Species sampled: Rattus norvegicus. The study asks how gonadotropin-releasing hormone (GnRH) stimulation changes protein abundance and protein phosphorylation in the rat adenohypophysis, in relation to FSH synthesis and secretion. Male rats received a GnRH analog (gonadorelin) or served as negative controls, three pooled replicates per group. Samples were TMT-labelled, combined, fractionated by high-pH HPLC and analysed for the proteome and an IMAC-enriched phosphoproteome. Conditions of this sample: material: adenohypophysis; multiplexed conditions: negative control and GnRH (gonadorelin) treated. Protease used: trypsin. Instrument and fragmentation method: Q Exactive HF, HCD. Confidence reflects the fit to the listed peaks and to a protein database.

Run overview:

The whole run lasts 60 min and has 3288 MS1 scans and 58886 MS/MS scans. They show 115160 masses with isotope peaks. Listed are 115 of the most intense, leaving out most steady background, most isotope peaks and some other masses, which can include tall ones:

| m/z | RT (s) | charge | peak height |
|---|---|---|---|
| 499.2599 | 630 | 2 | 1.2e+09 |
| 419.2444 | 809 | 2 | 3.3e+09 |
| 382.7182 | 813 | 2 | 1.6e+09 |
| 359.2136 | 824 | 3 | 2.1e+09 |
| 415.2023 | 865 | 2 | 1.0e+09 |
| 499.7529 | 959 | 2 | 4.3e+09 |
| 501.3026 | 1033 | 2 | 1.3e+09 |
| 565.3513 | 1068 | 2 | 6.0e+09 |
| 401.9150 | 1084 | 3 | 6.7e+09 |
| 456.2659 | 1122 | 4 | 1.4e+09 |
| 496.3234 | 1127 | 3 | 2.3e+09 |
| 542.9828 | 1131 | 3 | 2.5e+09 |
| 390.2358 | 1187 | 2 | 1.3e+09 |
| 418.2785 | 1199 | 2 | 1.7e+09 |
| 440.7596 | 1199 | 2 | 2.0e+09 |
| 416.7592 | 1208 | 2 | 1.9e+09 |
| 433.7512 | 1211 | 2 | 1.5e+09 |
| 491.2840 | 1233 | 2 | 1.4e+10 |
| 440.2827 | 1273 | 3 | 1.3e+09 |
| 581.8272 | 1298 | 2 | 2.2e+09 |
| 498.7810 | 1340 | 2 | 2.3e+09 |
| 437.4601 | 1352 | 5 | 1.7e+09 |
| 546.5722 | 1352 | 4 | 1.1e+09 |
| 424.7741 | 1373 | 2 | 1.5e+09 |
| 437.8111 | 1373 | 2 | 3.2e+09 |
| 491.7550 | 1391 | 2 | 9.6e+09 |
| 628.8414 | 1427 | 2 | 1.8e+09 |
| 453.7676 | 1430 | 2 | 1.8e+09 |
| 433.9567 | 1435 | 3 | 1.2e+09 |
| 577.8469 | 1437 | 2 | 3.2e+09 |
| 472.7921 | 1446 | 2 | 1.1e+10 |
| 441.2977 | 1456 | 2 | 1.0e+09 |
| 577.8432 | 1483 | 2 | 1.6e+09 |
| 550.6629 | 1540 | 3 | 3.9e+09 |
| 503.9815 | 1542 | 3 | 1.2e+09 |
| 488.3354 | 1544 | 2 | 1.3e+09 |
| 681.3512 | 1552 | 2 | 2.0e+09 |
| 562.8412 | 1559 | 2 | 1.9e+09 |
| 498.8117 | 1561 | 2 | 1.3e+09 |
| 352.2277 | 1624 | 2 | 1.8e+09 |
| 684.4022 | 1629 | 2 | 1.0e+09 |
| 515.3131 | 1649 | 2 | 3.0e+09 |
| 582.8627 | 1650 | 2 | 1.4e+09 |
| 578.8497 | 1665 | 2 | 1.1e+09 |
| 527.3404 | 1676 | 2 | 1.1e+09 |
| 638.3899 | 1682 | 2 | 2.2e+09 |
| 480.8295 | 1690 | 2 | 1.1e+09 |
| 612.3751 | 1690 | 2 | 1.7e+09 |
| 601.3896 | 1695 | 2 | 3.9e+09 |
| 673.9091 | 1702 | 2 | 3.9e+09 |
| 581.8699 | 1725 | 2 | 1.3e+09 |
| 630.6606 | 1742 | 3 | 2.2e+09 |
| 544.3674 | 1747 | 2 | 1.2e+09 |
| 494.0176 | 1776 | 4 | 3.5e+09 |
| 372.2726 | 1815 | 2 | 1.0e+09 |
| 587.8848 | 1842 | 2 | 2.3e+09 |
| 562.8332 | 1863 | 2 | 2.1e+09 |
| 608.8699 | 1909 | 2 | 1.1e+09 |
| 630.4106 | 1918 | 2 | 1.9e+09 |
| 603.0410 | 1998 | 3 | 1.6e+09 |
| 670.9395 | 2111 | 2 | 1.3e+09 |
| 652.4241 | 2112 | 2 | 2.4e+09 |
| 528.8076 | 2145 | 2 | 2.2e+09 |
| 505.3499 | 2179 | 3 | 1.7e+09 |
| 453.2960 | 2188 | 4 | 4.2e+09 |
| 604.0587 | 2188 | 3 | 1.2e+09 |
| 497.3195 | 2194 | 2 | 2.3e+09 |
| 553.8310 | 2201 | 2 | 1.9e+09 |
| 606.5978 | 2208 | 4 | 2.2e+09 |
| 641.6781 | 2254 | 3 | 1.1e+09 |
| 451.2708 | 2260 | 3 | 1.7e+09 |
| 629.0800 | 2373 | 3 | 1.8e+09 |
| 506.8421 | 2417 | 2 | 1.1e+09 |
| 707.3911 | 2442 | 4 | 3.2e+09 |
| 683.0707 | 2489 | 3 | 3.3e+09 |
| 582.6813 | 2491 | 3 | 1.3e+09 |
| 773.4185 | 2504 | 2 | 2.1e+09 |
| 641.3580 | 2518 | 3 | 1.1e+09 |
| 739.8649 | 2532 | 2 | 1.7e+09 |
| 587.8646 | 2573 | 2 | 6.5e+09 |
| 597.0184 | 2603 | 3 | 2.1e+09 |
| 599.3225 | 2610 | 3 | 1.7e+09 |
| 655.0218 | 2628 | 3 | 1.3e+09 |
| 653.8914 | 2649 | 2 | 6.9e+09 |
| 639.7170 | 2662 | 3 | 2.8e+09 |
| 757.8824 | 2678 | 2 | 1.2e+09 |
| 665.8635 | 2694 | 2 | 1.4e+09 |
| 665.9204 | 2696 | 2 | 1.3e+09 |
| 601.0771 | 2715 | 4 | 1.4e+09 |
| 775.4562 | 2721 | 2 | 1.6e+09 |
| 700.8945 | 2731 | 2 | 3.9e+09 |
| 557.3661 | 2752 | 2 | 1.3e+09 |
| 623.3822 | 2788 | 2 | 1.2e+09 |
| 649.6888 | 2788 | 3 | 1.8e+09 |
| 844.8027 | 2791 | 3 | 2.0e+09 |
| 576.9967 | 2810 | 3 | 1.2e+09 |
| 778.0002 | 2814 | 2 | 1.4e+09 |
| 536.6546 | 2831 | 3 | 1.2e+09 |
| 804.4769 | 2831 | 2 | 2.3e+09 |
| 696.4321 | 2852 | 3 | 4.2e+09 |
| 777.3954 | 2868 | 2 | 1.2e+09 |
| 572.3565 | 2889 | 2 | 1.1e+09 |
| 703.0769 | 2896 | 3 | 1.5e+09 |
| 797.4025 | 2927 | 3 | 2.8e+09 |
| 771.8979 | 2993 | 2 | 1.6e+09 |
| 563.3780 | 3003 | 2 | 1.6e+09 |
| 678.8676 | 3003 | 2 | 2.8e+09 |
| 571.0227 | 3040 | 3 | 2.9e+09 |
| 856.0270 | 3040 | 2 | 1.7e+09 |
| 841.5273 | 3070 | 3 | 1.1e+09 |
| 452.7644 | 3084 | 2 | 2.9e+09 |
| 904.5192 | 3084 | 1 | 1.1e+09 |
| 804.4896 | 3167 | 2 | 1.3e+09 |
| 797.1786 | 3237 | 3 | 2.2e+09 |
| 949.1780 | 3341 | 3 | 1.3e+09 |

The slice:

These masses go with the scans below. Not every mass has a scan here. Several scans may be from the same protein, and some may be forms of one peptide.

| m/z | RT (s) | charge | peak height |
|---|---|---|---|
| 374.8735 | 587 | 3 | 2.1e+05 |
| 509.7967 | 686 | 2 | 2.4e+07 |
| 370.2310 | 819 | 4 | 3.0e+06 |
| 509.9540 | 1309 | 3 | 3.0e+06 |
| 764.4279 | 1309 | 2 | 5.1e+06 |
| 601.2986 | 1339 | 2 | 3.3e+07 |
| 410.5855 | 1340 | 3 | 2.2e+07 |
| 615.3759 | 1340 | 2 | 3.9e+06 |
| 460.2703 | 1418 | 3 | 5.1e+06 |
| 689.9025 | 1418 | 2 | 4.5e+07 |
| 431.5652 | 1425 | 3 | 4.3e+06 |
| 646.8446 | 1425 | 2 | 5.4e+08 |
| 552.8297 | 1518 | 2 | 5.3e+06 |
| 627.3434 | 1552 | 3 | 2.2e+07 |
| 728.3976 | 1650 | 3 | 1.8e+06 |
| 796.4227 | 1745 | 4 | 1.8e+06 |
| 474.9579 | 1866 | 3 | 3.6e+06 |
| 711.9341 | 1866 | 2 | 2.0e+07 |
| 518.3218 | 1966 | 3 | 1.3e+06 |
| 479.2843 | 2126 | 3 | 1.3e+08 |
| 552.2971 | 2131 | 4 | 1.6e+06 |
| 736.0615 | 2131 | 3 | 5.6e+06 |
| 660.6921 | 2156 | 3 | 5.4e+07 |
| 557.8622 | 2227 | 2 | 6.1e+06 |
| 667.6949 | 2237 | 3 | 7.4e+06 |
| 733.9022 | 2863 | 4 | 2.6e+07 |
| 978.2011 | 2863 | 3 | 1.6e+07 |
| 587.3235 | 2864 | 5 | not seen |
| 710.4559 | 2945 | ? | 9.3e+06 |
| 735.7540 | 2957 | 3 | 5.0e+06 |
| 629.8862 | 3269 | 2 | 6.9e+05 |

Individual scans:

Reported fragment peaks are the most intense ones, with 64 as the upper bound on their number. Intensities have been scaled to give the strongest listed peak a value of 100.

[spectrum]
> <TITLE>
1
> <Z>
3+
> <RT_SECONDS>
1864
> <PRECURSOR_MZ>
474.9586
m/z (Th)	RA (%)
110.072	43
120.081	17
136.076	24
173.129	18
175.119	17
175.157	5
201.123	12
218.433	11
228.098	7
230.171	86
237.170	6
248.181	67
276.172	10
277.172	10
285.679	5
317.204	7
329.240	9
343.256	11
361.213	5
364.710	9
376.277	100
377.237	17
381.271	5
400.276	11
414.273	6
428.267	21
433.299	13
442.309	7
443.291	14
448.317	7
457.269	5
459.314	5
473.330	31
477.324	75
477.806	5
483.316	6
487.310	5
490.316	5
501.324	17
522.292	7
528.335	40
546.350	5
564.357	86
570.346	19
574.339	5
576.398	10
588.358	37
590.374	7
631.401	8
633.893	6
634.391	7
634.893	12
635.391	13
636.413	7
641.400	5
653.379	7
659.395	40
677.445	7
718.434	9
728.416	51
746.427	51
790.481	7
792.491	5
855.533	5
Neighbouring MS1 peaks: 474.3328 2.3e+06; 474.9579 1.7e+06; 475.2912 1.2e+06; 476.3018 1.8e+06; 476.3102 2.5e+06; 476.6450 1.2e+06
Candidate sequences:
1. [TMT6plex]-GLTSASLSTK[TMT6plex] | confident, 99%
Annotated peaks: int(SL-CO) (173.13); int(SL) (201.12); tag ion (230.17); y1 (376.28); b2 (400.28); y2-H2O (459.31); a3 (473.33); y2 (477.32); b3-H2O (483.32); b3 (501.32); y3-H2O (546.35); y3 (564.36); b4-H2O (570.35); b4 (588.36); a5 (631.40); b5 (659.40); y4 (677.45); a6 (718.43); b6-H2O (728.42); b6 (746.43)

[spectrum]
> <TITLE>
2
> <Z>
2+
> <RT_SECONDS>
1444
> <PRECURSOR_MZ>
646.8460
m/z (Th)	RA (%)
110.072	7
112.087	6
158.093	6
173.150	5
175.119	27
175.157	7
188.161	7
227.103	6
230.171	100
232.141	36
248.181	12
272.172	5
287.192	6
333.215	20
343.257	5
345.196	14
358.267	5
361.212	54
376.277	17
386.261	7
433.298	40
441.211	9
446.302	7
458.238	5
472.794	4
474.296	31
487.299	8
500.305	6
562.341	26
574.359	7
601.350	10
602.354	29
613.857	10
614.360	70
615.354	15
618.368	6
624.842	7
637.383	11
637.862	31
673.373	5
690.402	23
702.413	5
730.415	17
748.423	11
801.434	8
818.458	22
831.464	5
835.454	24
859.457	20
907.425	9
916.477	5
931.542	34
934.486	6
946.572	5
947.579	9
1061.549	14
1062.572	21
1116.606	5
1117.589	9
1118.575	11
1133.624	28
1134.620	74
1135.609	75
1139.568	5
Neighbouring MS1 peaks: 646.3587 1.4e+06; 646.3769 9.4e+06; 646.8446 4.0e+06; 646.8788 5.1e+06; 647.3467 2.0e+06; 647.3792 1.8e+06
Candidate sequences:
1. [TMT6plex]-GVNTFSPEGR | confident, 99%
Annotated peaks: imm. R-NH3 (112.09); y1-NH3 (158.09); y1 (175.12); tag ion (230.17); y2 (232.14); b1 (287.19); a2 (358.27); b2 (386.26); y4-NH3 (441.21); y4 (458.24); b3 (500.31); b4 (601.35); b5-H2O (730.42); b5 (748.42); b6 (835.45); y8 (907.43); b8 (1061.55); b9 (1118.58)

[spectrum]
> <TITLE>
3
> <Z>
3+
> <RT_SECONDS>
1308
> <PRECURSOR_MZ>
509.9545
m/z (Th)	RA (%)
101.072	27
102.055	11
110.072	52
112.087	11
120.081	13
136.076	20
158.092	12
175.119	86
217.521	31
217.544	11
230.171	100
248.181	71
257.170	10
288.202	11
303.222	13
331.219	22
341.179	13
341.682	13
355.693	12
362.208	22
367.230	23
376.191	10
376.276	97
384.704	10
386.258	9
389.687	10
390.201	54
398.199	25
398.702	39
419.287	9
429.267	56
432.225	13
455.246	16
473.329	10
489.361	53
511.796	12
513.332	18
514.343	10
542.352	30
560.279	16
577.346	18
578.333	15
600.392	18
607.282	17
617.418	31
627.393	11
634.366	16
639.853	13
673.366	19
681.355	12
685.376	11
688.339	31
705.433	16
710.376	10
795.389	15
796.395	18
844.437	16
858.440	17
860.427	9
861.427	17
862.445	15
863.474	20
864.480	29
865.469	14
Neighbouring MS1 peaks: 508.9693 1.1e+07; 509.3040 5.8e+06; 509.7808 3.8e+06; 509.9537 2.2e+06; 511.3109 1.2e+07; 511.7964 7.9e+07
Candidate sequences:
1. [TMT6plex]-AQLQGQLQQER | confident, 99%
Annotated peaks: imm. Q (101.07); imm. E (102.06); imm. R-NH3 (112.09); y1-NH3 (158.09); y1 (175.12); tag ion (230.17); b2 (429.27); y3 (432.23); b3 (542.35); y4 (560.28); y5 (673.37); y7 (858.44)

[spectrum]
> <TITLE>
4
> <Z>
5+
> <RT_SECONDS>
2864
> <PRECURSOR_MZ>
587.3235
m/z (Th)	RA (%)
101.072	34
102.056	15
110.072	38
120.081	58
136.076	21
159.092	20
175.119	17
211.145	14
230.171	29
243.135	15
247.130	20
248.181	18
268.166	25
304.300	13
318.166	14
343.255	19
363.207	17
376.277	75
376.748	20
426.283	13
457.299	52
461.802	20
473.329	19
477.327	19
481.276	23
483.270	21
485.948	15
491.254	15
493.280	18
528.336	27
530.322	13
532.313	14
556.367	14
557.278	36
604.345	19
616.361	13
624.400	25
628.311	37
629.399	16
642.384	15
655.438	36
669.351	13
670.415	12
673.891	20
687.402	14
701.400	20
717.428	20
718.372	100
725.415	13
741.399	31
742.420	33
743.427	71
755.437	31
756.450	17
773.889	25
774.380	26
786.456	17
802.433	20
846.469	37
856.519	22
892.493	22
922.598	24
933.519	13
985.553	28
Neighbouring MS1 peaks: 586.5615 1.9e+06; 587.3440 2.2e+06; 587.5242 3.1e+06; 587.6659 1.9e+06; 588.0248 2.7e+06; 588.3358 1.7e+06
Candidate sequences:
1. [TMT6plex]-LNATNIELATVQPGQNFHMFTK[TMT6plex] | confident, 99%
Annotated peaks: imm. Q (101.07); imm. E (102.06); imm. H (110.07); imm. F (120.08); tag ion (230.17); int(IE) (243.14); b1 (343.26); y1 (376.28); b2 (457.30); y2 (477.33); b3 (528.34); y3 (624.40); y10 2+ (718.37); b5-H2O (725.42); b5 (743.43); y4 (755.44); y11-NH3 2+ (773.89); b6 (856.52); y5 (892.49); b7 (985.55)

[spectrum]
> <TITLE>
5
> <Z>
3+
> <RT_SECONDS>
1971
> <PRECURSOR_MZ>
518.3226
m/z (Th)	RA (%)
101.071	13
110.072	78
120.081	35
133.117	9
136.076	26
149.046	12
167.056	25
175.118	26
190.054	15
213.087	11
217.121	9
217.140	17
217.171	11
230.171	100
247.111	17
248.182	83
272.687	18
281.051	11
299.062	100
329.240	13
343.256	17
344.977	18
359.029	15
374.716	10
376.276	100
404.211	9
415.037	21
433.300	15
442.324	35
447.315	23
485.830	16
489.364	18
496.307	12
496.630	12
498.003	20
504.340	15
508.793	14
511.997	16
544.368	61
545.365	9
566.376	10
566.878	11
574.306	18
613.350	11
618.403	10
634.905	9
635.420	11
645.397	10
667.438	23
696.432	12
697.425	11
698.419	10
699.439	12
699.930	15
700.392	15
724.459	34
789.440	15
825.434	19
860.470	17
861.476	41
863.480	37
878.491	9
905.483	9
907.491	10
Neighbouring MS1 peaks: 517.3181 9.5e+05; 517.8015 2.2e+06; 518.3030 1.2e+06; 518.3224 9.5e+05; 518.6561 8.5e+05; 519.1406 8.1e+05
Candidate sequences:
1. [TMT6plex]-VLPQGPSTPAK[TMT6plex] | confident, 99%
Annotated peaks: imm. Q (101.07); tag ion (230.17); y3 2+ (272.69); b1 (329.24); y1 (376.28); b2 (442.32); y2 (447.32); y3 (544.37); b4 (667.44); b5 (724.46)

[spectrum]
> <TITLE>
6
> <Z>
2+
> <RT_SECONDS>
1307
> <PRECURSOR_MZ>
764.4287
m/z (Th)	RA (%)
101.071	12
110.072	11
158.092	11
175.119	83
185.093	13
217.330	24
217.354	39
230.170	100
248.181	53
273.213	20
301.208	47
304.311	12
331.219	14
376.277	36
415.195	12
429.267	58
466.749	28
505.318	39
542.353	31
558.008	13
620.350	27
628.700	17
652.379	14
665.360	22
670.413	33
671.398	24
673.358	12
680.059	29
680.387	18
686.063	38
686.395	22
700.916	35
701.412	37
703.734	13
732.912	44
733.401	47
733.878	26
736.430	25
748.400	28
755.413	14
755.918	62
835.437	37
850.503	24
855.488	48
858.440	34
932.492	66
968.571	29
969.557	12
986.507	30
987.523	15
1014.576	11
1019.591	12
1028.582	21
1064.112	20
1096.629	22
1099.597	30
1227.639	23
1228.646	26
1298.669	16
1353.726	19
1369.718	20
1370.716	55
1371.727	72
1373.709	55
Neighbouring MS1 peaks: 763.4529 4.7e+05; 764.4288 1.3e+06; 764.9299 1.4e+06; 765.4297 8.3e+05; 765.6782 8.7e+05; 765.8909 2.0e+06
Same neutral mass as scan 3, at another charge and at about the same time. Recurring here: scan 3's b2, b3, y1, y5 and y7.
Candidate sequences:
1. [TMT6plex]-AQLQGQLQQER | confident, 99%
Annotated peaks: imm. Q (101.07); y1-NH3 (158.09); y1 (175.12); tag ion (230.17); a1 (273.21); b1 (301.21); y3-NH3 (415.20); b2 (429.27); b3 (542.35); b4 (670.41); y5 (673.36); prec-H2O 2+ (755.41); prec-NH3 2+ (755.92); b6 (855.49); y7 (858.44); b7 (968.57); y8 (986.51); b8 (1096.63); y9 (1099.60); y10 (1227.64); y10 M+1 (1228.65); b10 (1353.73)

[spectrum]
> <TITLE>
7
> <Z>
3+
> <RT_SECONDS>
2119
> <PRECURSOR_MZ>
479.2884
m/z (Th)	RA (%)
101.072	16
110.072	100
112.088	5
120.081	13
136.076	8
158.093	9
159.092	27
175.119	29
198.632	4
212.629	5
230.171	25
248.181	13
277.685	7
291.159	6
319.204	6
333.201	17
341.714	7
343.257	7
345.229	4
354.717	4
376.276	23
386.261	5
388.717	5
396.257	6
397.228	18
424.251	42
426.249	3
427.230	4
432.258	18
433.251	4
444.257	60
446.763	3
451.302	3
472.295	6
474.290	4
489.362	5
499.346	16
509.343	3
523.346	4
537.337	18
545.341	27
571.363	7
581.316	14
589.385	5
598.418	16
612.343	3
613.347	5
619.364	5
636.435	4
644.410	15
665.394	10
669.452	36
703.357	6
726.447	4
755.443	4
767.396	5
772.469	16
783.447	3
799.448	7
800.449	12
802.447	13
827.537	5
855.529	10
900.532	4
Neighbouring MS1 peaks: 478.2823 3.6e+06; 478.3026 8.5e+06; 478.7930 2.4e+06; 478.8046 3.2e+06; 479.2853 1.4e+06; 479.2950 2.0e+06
Candidate sequences:
1. [TMT6plex]-VGIVAWHPTAR | probable, 90%
Annotated peaks: imm. H (110.07); imm. R-NH3 (112.09); y1-NH3 (158.09); imm. W (159.09); y1 (175.12); tag ion (230.17); y5 2+ (291.16); b2 (386.26); y4-H2O (426.25); y4-NH3 (427.23); y4 (444.26); b3 (499.35); y5 (581.32); b4 (598.42); b5 (669.45); y6 (767.40); a6 (827.54); b6 (855.53)

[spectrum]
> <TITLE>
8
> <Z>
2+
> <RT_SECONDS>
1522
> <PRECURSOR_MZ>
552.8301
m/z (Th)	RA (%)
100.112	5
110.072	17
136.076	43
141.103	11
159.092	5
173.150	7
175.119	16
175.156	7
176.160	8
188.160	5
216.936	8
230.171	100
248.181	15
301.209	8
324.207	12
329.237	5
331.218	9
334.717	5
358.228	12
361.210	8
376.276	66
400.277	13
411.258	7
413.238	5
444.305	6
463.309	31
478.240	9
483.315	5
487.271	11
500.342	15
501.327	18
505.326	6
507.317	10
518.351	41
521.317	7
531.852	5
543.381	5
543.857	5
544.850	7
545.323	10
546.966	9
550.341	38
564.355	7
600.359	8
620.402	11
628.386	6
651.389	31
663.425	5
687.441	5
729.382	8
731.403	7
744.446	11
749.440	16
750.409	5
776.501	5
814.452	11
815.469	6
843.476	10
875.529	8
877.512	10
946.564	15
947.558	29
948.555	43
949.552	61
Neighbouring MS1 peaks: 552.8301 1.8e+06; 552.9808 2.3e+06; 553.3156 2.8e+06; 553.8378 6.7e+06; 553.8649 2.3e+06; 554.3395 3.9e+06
Candidate sequences:
1. [TMT6plex]-QVM[Oxidation]GLRR | likely, 75%
Annotated peaks: y1 (175.12); tag ion (230.17); y2 (331.22); b1 (358.23); y3 (444.31); y4-H2O (483.32); y4 (501.33)

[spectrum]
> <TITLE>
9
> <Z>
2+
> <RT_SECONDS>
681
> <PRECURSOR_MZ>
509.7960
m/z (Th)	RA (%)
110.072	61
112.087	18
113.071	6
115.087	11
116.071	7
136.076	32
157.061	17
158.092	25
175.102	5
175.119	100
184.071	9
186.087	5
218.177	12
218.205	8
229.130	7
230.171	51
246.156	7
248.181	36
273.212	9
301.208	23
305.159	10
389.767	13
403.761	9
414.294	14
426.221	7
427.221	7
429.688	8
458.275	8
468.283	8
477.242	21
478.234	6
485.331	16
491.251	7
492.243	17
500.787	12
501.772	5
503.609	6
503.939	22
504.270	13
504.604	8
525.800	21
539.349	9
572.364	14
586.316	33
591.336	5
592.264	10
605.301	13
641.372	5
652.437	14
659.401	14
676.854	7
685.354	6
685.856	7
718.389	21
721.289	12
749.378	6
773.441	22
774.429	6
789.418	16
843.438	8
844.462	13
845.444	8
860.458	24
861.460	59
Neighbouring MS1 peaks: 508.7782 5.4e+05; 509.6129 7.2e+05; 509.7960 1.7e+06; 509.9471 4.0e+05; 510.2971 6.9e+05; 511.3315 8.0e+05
Candidate sequences:
1. [TMT6plex]-ALASSNAR | confident, 99%
Annotated peaks: imm. R-NH3 (112.09); y1-NH3 (158.09); y1 (175.12); y2-NH3 (229.13); tag ion (230.17); y2 (246.16); a1 (273.21); b1 (301.21); b2 (414.29); b3 (485.33); prec-H2O 2+ (500.79); b4 (572.36); y6 (605.30); b5-H2O (641.37); b5 (659.40); y7 (718.39); b6 (773.44); b7 (844.46)

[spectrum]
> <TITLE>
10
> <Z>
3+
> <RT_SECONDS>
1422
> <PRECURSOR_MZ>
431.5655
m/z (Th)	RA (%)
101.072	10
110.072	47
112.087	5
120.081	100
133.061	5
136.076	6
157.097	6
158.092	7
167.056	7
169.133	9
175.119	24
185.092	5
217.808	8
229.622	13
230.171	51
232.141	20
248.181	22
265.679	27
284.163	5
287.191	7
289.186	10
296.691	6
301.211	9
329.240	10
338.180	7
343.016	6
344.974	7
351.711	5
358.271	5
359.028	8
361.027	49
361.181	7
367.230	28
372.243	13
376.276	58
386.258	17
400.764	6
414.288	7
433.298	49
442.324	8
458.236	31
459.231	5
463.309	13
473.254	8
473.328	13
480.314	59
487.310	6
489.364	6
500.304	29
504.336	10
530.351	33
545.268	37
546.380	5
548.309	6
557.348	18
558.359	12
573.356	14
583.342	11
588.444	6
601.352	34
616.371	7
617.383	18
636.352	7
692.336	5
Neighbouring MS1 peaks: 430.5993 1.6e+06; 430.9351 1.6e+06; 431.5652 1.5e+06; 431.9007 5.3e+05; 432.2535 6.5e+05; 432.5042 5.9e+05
Same neutral mass as scan 2, at another charge and at about the same time. The peaks in common include that scan's b1, b2, b3, b4, y1, y2 and y4.
Candidate sequences:
1. [TMT6plex]-GVNTFSPEGR | confident, 99%
Annotated peaks: imm. R-NH3 (112.09); imm. F (120.08); y1-NH3 (158.09); y1 (175.12); y4 2+ (229.62); tag ion (230.17); y2 (232.14); b1 (287.19); a2 (358.27); y3 (361.18); b2 (386.26); y4 (458.24); b3 (500.30); y5 (545.27); a4 (573.36); b4-H2O (583.34); b4 (601.35); y6 (692.34)

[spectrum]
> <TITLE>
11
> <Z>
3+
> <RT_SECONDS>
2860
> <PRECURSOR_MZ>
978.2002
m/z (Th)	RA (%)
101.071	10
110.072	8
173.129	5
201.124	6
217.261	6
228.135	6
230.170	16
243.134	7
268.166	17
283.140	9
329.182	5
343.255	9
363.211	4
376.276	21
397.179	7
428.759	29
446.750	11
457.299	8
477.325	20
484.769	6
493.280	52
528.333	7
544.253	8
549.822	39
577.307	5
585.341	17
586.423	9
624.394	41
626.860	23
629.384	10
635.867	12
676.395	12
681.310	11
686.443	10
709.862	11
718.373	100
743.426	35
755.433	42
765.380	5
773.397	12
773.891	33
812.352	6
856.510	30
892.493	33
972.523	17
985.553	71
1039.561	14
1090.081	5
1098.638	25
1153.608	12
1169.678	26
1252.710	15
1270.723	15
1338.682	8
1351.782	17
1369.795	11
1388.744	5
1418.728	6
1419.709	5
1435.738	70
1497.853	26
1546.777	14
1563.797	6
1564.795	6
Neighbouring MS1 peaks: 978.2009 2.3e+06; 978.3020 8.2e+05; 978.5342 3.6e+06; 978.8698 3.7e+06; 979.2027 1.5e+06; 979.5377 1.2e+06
The same neutral mass as scan 4, at another charge and at about the same time. The peaks in common include scan 4's b6, b7, y1, y2, y3, y4, y5 and y10 2+.
Candidate sequences:
1. [TMT6plex]-LNATNIELATVQPGQNFHMFTK[TMT6plex] | confident, 99%
Annotated peaks: imm. Q (101.07); imm. H (110.07); int(TV-CO) (173.13); int(TV) (201.12); int(NI) (228.14); tag ion (230.17); int(IE) (243.13); int(QPG) (283.14); int(TNI) (329.18); b1 (343.26); y1 (376.28); y5 2+ (446.75); b2 (457.30); y2 (477.33); b3 (528.33); int(PGQNF) (544.25); y7 2+ (577.31); y3 (624.39); b4 (629.38); int(PGQNFH) (681.31); y10-NH3 2+ (709.86); y10 2+ (718.37); b5 (743.43); y4 (755.43); y11-H2O 2+ (773.40); y11-NH3 2+ (773.89); b6 (856.51); y5 (892.49); prec-NH3 3+ (972.52); b7 (985.55); y6 (1039.56); b8 (1098.64); y7 (1153.61); b9 (1169.68); b10-H2O (1252.71); b10 (1270.72); y9 (1338.68); b11-H2O (1351.78); b11 (1369.80); y10 (1435.74); b12 (1497.85); y11-NH3 (1546.78); y11 (1563.80); y11 M+1 (1564.80)

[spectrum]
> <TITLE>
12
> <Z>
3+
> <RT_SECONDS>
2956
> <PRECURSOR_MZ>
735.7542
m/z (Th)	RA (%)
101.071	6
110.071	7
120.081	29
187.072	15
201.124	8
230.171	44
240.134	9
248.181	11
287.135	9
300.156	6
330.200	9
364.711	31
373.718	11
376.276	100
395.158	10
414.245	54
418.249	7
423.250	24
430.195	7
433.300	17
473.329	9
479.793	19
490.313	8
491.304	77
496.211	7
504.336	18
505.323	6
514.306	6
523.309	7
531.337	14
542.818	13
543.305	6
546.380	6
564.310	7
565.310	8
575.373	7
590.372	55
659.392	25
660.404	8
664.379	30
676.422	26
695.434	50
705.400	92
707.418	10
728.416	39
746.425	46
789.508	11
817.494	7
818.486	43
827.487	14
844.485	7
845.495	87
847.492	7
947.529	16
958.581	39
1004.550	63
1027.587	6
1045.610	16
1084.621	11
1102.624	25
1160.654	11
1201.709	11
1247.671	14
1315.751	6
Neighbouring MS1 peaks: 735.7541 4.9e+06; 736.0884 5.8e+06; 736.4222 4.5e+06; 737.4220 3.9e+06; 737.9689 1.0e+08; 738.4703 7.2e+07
Candidate sequences:
1. [TMT6plex]-STLQSVISGVGELDVDK[TMT6plex] | confident, 99%
Annotated peaks: imm. Q (101.07); int(GE) (187.07); int(IS) (201.12); tag ion (230.17); int(GEL) (300.16); y1 (376.28); b2 (418.25); y2 (491.30); b3 (531.34); y8-H2O 2+ (543.31); y3 (590.37); b4 (659.39); y4 (705.40); b5-H2O (728.42); b5 (746.43); y5 (818.49); b6-H2O (827.49); b6 (845.50); y6 (947.53); b7 (958.58); y7 (1004.55); b8-H2O (1027.59); b8 (1045.61); b9-H2O (1084.62); b9 (1102.62); y9 (1160.65); b10 (1201.71); y10 (1247.67)

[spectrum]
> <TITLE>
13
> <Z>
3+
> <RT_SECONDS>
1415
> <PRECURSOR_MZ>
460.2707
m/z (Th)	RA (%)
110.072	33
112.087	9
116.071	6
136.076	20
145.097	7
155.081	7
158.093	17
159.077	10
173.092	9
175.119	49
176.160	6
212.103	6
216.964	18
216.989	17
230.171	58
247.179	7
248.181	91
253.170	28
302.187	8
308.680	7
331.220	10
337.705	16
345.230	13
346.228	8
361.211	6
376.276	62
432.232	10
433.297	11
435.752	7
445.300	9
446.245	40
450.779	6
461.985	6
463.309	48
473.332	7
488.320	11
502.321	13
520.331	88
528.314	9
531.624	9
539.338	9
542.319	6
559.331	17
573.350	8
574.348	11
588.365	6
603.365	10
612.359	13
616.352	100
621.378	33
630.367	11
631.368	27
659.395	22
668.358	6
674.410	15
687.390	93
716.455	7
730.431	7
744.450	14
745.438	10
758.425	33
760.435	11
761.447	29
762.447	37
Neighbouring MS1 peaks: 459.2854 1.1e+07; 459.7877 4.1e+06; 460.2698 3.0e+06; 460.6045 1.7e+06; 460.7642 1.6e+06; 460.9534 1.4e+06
Candidate sequences:
1. [TMT6plex]-TDLGAATGSK[TMT6plex] | confident, 99%
Annotated peaks: int(AT-CO) (145.10); int(AT-H2O) (155.08); int(TG) (159.08); int(AT) (173.09); tag ion (230.17); y4-H2O 2+ (302.19); b1 (331.22); y5-H2O 2+ (337.71); y1 (376.28); y2-H2O (445.30); b2 (446.25); y2 (463.31); y3-H2O (502.32); y3 (520.33); b3 (559.33); y4-H2O (603.37); b4 (616.35); y4 (621.38); a5 (659.40); y5-H2O (674.41); b5 (687.39); a6 (730.43); y6-H2O (745.44); b6 (758.43)

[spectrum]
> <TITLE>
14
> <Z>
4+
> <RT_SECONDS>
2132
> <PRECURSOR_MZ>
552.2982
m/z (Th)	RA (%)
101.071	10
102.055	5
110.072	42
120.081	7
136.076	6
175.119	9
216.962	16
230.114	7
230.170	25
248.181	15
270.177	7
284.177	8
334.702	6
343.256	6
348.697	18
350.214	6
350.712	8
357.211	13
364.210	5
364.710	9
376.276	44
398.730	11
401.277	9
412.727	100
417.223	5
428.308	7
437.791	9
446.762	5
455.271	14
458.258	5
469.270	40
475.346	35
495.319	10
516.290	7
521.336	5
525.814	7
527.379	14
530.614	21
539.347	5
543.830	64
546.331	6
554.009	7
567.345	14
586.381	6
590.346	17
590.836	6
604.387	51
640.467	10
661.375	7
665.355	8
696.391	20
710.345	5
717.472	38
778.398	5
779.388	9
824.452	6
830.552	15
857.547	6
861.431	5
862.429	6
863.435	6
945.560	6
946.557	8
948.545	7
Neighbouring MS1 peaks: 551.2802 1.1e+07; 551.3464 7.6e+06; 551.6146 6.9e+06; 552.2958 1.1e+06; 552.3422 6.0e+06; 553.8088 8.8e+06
Candidate sequences:
1. [TMT6plex]-VVVLM[Oxidation]GSTSDLGHC[Carbamidomethyl]EK[TMT6plex] | probable, 90%
Annotated peaks: imm. E (102.06); imm. H (110.07); tag ion (230.17); y1 (376.28); b2 (428.31); b3 (527.38); b4 (640.47); y3 (665.36); y11 2+ (710.35)
Likely interfering peptide: [TMT6plex]-LSHEQLLEVK[TMT6plex], 3+, precursor 552.00. Ions: y2 (475.35); b3 (567.35); y3 (604.39); b4 (696.39); y4 (717.47); b5 (824.45)

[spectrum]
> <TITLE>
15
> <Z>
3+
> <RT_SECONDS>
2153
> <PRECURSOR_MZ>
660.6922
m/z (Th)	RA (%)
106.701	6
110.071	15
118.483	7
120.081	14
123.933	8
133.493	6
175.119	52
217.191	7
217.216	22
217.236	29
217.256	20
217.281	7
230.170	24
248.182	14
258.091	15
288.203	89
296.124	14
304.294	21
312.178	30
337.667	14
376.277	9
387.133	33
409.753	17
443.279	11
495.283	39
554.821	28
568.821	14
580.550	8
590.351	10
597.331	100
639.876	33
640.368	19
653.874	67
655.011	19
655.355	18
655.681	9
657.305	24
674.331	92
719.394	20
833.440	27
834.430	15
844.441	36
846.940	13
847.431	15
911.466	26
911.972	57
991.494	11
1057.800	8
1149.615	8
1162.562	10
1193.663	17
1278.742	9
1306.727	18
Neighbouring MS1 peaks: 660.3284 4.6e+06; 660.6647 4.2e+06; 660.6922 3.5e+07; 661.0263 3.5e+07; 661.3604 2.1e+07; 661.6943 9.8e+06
Candidate sequences:
1. [TMT6plex]-K[TMT6plex]AC[Carbamidomethyl]GNFGIPC[Carbamidomethyl]ELR | confident, 99%
Annotated peaks: imm. F (120.08); y1 (175.12); tag ion (230.17); int(PC[Carbamidomethyl]) (258.09); y2 (288.20); y5 2+ (337.67); int(PC[Carbamidomethyl]E) (387.13); b3 2+ (409.75); b5 2+ (495.28); b6 2+ (568.82); b7 2+ (597.33); b8 2+ (653.87); prec-NH3 3+ (655.01); y5-NH3 (657.31); y5 (674.33); y7 (844.44); b11 2+ (846.94); y8 (991.49); y10 (1162.56); b7 (1193.66); a8 (1278.74); b8 (1306.73)

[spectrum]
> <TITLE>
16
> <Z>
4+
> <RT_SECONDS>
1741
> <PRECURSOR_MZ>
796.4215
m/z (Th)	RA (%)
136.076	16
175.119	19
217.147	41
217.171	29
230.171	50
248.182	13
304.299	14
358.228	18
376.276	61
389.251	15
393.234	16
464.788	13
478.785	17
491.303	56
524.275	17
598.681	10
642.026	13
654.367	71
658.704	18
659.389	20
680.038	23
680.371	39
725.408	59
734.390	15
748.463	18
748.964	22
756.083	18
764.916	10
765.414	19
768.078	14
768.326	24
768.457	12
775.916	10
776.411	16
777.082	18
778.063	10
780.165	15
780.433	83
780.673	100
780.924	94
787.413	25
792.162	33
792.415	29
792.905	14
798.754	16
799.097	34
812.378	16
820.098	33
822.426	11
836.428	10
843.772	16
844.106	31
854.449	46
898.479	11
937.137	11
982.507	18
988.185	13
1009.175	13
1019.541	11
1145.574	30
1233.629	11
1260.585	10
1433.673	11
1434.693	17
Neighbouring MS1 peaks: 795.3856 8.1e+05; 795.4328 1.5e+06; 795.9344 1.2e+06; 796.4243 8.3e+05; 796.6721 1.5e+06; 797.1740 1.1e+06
Candidate sequences:
1. [TMT6plex]-RPTC[Carbamidomethyl]VIM[Oxidation]VK[TMT6plex]PHEDYQEAYDK[TMT6plex] | confident, 99%
Annotated peaks: imm. Y (136.08); tag ion (230.17); y1 (376.28); b6 2+ (478.79); y2 (491.30); b11 3+ (598.68); y3 (654.37); b13 3+ (680.04); b13 3+ M+1 (680.37); y4 (725.41); b14 3+ (734.39); b15 3+ (777.08); prec-NH3 4+ (792.16); prec-NH3 4+ M+1 (792.42); y11 2+ (812.38); b16 3+ (820.10); y5-H2O (836.43); b17 3+ (843.77); b17 3+ M+1 (844.11); y5 (854.45); y6 (982.51); b13 2+ (1019.54); y7 (1145.57); y8 (1260.59)

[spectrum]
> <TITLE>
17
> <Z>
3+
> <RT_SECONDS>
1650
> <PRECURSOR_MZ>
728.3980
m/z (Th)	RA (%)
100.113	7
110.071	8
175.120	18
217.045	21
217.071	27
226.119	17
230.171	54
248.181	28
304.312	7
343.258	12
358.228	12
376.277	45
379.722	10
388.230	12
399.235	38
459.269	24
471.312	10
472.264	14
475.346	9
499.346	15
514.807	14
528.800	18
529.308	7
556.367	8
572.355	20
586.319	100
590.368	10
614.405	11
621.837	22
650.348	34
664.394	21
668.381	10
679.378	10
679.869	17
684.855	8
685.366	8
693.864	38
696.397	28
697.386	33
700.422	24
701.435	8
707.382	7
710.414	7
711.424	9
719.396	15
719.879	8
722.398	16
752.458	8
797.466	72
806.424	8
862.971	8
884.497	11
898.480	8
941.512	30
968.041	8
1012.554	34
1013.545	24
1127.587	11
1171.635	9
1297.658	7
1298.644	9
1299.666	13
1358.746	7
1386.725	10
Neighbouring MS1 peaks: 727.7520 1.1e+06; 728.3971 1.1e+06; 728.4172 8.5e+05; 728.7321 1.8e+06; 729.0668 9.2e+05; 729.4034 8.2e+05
Candidate sequences:
1. [TMT6plex]-RVGSEAGGLDAGSPQLAAAAR | confident, 99%
Annotated peaks: y1 (175.12); int(PQ) (226.12); tag ion (230.17); b5 2+ (379.72); y4 (388.23); y8 2+ (399.24); y5 (459.27); b8 2+ (472.26); b9 2+ (528.80); y6 (572.36); b10 2+ (586.32); b11 2+ (621.84); b12 2+ (650.35); b13-H2O 2+ (684.86); b13 2+ (693.86); y7 (700.42); prec-H2O 3+ (722.40); y8 (797.47); b15 2+ (806.42); b16 2+ (862.97); y9 (884.50); b17 2+ (898.48); y10 (941.51); y11 (1012.55); y12 (1127.59); b10 (1171.64); b13 (1386.73)

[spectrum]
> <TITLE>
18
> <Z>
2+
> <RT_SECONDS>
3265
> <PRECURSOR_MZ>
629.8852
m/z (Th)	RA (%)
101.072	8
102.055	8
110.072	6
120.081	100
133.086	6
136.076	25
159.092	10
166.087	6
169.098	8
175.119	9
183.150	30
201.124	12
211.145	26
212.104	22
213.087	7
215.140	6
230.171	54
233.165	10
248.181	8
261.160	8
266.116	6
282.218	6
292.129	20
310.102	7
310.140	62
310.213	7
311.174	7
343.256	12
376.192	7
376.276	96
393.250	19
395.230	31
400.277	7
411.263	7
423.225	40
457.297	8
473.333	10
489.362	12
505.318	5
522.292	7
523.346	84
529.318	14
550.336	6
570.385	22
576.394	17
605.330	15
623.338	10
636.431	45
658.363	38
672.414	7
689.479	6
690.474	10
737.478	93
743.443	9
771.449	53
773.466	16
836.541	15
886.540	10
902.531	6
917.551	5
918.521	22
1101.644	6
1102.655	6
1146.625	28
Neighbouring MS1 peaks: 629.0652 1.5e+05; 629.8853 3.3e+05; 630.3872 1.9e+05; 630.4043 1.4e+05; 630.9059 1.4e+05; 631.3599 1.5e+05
Candidate sequences: not identified

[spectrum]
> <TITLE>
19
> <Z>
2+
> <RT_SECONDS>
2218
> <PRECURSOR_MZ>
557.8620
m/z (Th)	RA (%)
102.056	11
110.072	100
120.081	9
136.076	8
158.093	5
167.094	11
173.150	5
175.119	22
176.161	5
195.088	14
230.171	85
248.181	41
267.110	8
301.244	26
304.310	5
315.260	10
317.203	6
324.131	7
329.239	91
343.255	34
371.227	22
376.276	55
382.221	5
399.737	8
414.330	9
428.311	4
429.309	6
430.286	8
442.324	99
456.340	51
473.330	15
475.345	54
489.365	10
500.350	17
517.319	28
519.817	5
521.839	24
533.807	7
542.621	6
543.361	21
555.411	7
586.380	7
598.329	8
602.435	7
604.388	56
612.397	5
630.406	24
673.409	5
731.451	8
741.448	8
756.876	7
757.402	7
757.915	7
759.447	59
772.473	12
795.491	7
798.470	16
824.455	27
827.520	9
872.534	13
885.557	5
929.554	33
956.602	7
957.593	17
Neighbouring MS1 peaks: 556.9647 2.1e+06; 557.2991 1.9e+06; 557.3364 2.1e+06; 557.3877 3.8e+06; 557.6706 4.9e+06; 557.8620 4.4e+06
Candidate sequences:
1. [TMT6plex]-LVISQGLR | confident, 98%
Annotated peaks: y1-NH3 (158.09); y1 (175.12); tag ion (230.17); a1 (315.26); b1 (343.26); a2 (414.33); b2 (442.32); b3 (555.41); y6 (673.41); y7 (772.47); b6 (827.52)

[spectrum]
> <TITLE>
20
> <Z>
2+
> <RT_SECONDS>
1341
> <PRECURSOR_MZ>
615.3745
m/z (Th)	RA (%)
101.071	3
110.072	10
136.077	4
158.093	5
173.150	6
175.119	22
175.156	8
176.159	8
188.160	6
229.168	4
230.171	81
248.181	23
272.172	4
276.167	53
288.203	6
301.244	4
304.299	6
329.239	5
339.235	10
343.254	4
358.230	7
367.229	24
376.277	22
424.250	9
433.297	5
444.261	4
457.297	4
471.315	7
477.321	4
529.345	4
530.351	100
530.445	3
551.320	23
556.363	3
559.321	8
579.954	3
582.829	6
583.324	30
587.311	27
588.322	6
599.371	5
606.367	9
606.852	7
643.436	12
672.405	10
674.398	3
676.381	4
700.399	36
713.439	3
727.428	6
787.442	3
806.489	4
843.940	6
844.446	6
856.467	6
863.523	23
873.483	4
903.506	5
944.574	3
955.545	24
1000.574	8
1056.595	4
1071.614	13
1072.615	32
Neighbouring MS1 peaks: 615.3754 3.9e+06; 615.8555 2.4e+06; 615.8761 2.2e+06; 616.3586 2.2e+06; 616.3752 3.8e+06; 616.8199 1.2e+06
Candidate sequences:
1. [TMT6plex]-HGYIPGK[TMT6plex] | confident, 99%
Annotated peaks: imm. H (110.07); imm. Y (136.08); tag ion (230.17); a1 (339.24); b1 (367.23); y1 (376.28); b2 (424.25); y2 (433.30); y3 (530.35); a3 (559.32); b3 (587.31); prec-H2O 2+ (606.37); y4 (643.44); a4 (672.41); b4 (700.40); y5 (806.49); y6 (863.52)

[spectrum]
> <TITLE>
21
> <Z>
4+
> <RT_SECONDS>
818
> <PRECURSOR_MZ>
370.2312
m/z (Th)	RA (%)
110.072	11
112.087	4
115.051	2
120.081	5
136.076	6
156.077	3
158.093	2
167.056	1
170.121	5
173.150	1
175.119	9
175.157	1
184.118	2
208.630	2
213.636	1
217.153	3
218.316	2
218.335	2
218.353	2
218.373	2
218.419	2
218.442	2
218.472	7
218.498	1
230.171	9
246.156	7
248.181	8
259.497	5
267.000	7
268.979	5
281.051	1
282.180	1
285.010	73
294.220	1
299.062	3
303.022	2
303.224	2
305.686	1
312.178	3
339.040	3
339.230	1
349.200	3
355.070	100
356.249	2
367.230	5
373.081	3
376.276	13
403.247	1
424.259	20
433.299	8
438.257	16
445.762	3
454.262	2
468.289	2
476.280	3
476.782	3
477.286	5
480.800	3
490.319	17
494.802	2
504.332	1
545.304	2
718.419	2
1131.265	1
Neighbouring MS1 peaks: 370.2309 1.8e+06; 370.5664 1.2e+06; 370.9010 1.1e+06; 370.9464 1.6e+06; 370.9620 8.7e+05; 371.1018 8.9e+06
Candidate sequences:
1. [TMT6plex]-HSRPPALGGK[TMT6plex] | confident, 99%
Annotated peaks: imm. H (110.07); imm. R-NH3 (112.09); b1 2+ (184.12); y2 2+ (217.15); tag ion (230.17); b3 2+ (305.69); b1 (367.23); y1 (376.28); y2 (433.30); b6 2+ (438.26); b2 (454.26); y3 (490.32); b7 2+ (494.80)

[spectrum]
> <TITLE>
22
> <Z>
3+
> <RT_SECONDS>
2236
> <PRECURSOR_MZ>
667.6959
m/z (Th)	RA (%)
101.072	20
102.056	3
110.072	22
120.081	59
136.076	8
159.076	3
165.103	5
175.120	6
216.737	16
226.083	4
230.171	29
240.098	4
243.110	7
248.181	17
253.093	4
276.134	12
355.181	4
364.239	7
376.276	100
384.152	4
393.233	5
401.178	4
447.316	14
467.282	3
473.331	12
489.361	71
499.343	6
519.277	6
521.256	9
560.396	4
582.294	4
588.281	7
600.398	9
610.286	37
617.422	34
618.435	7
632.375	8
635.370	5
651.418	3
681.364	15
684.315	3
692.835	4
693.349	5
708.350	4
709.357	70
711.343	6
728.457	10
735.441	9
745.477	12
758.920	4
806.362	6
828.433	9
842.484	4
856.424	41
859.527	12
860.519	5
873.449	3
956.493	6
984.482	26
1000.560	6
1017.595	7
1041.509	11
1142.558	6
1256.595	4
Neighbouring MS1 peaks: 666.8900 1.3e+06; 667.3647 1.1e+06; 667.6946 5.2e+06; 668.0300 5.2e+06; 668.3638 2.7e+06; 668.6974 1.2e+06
Candidate sequences:
1. [TMT6plex]-YGC[Carbamidomethyl]VFQGTNQQIK[TMT6plex] | confident, 99%
Annotated peaks: imm. Q (101.07); imm. F (120.08); imm. Y (136.08); int(GT) (159.08); tag ion (230.17); int(NQ) (243.11); int(FQ) (276.13); y1 (376.28); b1 (393.23); int(QGTN) (401.18); y2 (489.36); a3 (582.29); y3-NH3 (600.40); b3 (610.29); y3 (617.42); a4 (681.36); b4 (709.36); y4-NH3 (728.46); y4 (745.48); a5 (828.43); b5 (856.42); y5 (859.53); a6 (956.49); b6 (984.48); y7-NH3 (1000.56); y7 (1017.60); b7 (1041.51); b8 (1142.56); b9 (1256.60)

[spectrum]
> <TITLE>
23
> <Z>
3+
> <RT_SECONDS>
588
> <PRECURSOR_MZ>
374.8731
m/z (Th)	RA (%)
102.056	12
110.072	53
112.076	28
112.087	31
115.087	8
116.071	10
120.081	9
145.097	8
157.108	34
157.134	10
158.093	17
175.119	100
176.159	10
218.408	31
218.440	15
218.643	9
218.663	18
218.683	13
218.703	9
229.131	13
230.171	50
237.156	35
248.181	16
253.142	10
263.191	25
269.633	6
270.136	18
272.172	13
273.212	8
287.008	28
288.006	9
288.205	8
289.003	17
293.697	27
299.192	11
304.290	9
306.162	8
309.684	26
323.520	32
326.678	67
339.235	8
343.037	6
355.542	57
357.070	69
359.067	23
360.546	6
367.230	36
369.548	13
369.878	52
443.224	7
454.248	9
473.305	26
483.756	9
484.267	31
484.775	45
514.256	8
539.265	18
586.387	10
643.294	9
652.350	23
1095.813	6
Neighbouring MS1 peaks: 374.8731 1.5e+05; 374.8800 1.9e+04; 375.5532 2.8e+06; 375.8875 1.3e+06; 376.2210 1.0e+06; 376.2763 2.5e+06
Candidate sequences:
1. [TMT6plex]-HLEAHMR | confident, 99%
Annotated peaks: imm. E (102.06); imm. H (110.07); imm. R-NH3 (112.09); y1-H2O (157.11); y1-NH3 (158.09); y1 (175.12); tag ion (230.17); y2 (306.16); a1 (339.24); b1 (367.23); y3 (443.22); y4 (514.26); y5 (643.29)

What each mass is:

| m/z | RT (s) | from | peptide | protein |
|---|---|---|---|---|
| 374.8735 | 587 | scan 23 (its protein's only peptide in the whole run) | [TMT6plex]-HLEAHMR | Ikzf5 (rests on one peptide) |
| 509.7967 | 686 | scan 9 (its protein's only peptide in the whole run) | [TMT6plex]-ALASSNAR | Gnas (rests on one peptide) |
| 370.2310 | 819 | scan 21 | [TMT6plex]-HSRPPALGGK[TMT6plex] | Rrs1 |
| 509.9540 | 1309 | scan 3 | [TMT6plex]-AQLQGQLQQER | Crocc |
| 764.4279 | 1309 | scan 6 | [TMT6plex]-AQLQGQLQQER | Crocc |
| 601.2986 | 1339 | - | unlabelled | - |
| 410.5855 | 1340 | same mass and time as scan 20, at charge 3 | [TMT6plex]-HGYIPGK[TMT6plex] | Coro1c |
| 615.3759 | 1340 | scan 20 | [TMT6plex]-HGYIPGK[TMT6plex] | Coro1c |
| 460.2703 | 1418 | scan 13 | [TMT6plex]-TDLGAATGSK[TMT6plex] | Nhp2 |
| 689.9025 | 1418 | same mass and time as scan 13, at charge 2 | [TMT6plex]-TDLGAATGSK[TMT6plex] | Nhp2 |
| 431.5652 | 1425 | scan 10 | [TMT6plex]-GVNTFSPEGR | Psma5 |
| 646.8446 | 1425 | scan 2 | [TMT6plex]-GVNTFSPEGR | Psma5 |
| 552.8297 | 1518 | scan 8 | [TMT6plex]-QVM[Oxidation]GLRR (uncertain) | Crocc, if the peptide is right |
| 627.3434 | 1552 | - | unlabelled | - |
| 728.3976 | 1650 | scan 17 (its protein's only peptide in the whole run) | [TMT6plex]-RVGSEAGGLDAGSPQLAAAAR | Mtrf1l (rests on one peptide) |
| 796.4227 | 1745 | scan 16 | [TMT6plex]-RPTC[Carbamidomethyl]VIM[Oxidation]VK[TMT6plex]PHEDYQEAYDK[TMT6plex] | Nhp2 |
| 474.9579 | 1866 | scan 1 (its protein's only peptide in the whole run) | [TMT6plex]-GLTSASLSTK[TMT6plex] | Pitx2 (rests on one peptide) |
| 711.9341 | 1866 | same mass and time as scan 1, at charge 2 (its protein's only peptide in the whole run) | [TMT6plex]-GLTSASLSTK[TMT6plex] | Pitx2 (rests on one peptide) |
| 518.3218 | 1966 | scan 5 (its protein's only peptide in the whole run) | [TMT6plex]-VLPQGPSTPAK[TMT6plex] | Cdan1 (rests on one peptide) |
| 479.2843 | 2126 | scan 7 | [TMT6plex]-VGIVAWHPTAR | Coro1c |
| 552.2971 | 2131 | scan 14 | [TMT6plex]-VVVLM[Oxidation]GSTSDLGHC[Carbamidomethyl]EK[TMT6plex] | Paics |
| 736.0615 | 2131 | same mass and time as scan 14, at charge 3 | [TMT6plex]-VVVLM[Oxidation]GSTSDLGHC[Carbamidomethyl]EK[TMT6plex] | Paics |
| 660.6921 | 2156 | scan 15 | [TMT6plex]-K[TMT6plex]AC[Carbamidomethyl]GNFGIPC[Carbamidomethyl]ELR | Paics |
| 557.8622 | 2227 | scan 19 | [TMT6plex]-LVISQGLR | Abcb8 |
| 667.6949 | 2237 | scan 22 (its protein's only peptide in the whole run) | [TMT6plex]-YGC[Carbamidomethyl]VFQGTNQQIK[TMT6plex] | Traf3 (rests on one peptide) |
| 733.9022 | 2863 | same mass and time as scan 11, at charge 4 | [TMT6plex]-LNATNIELATVQPGQNFHMFTK[TMT6plex] | Psma5 |
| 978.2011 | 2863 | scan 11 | [TMT6plex]-LNATNIELATVQPGQNFHMFTK[TMT6plex] | Psma5 |
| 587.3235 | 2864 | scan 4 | [TMT6plex]-LNATNIELATVQPGQNFHMFTK[TMT6plex] | Psma5 |
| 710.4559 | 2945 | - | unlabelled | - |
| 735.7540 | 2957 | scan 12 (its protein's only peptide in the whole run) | [TMT6plex]-STLQSVISGVGELDVDK[TMT6plex] | Cep41 (rests on one peptide) |
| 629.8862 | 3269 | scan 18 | unlabelled | - |

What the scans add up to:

- Scans 2, 4, 10 and 11: 2 peptides of Proteasome subunit alpha type-5 (Psma5, P34064). These scans cover residues 11-20 and 210-231 of its 241 residues.
- Scans 7 and 20: 2 peptides of Coronin (Coro1c, A6J220). These scans cover residues 133-143 and 392-398 of its 474 residues.
- Scans 13 and 16: 2 peptides of H/ACA ribonucleoprotein complex subunit 2 (Nhp2, A6HE60). These scans cover residues 112-141 of its 153 residues.
- Scans 14 and 15: 2 peptides of Bifunctional phosphoribosylaminoimidazole carboxylase/phosphoribosylaminoimidazole succinocarboxamide synthetase (Paics, P51583). These scans cover residues 268-283 and 286-298 of its 425 residues.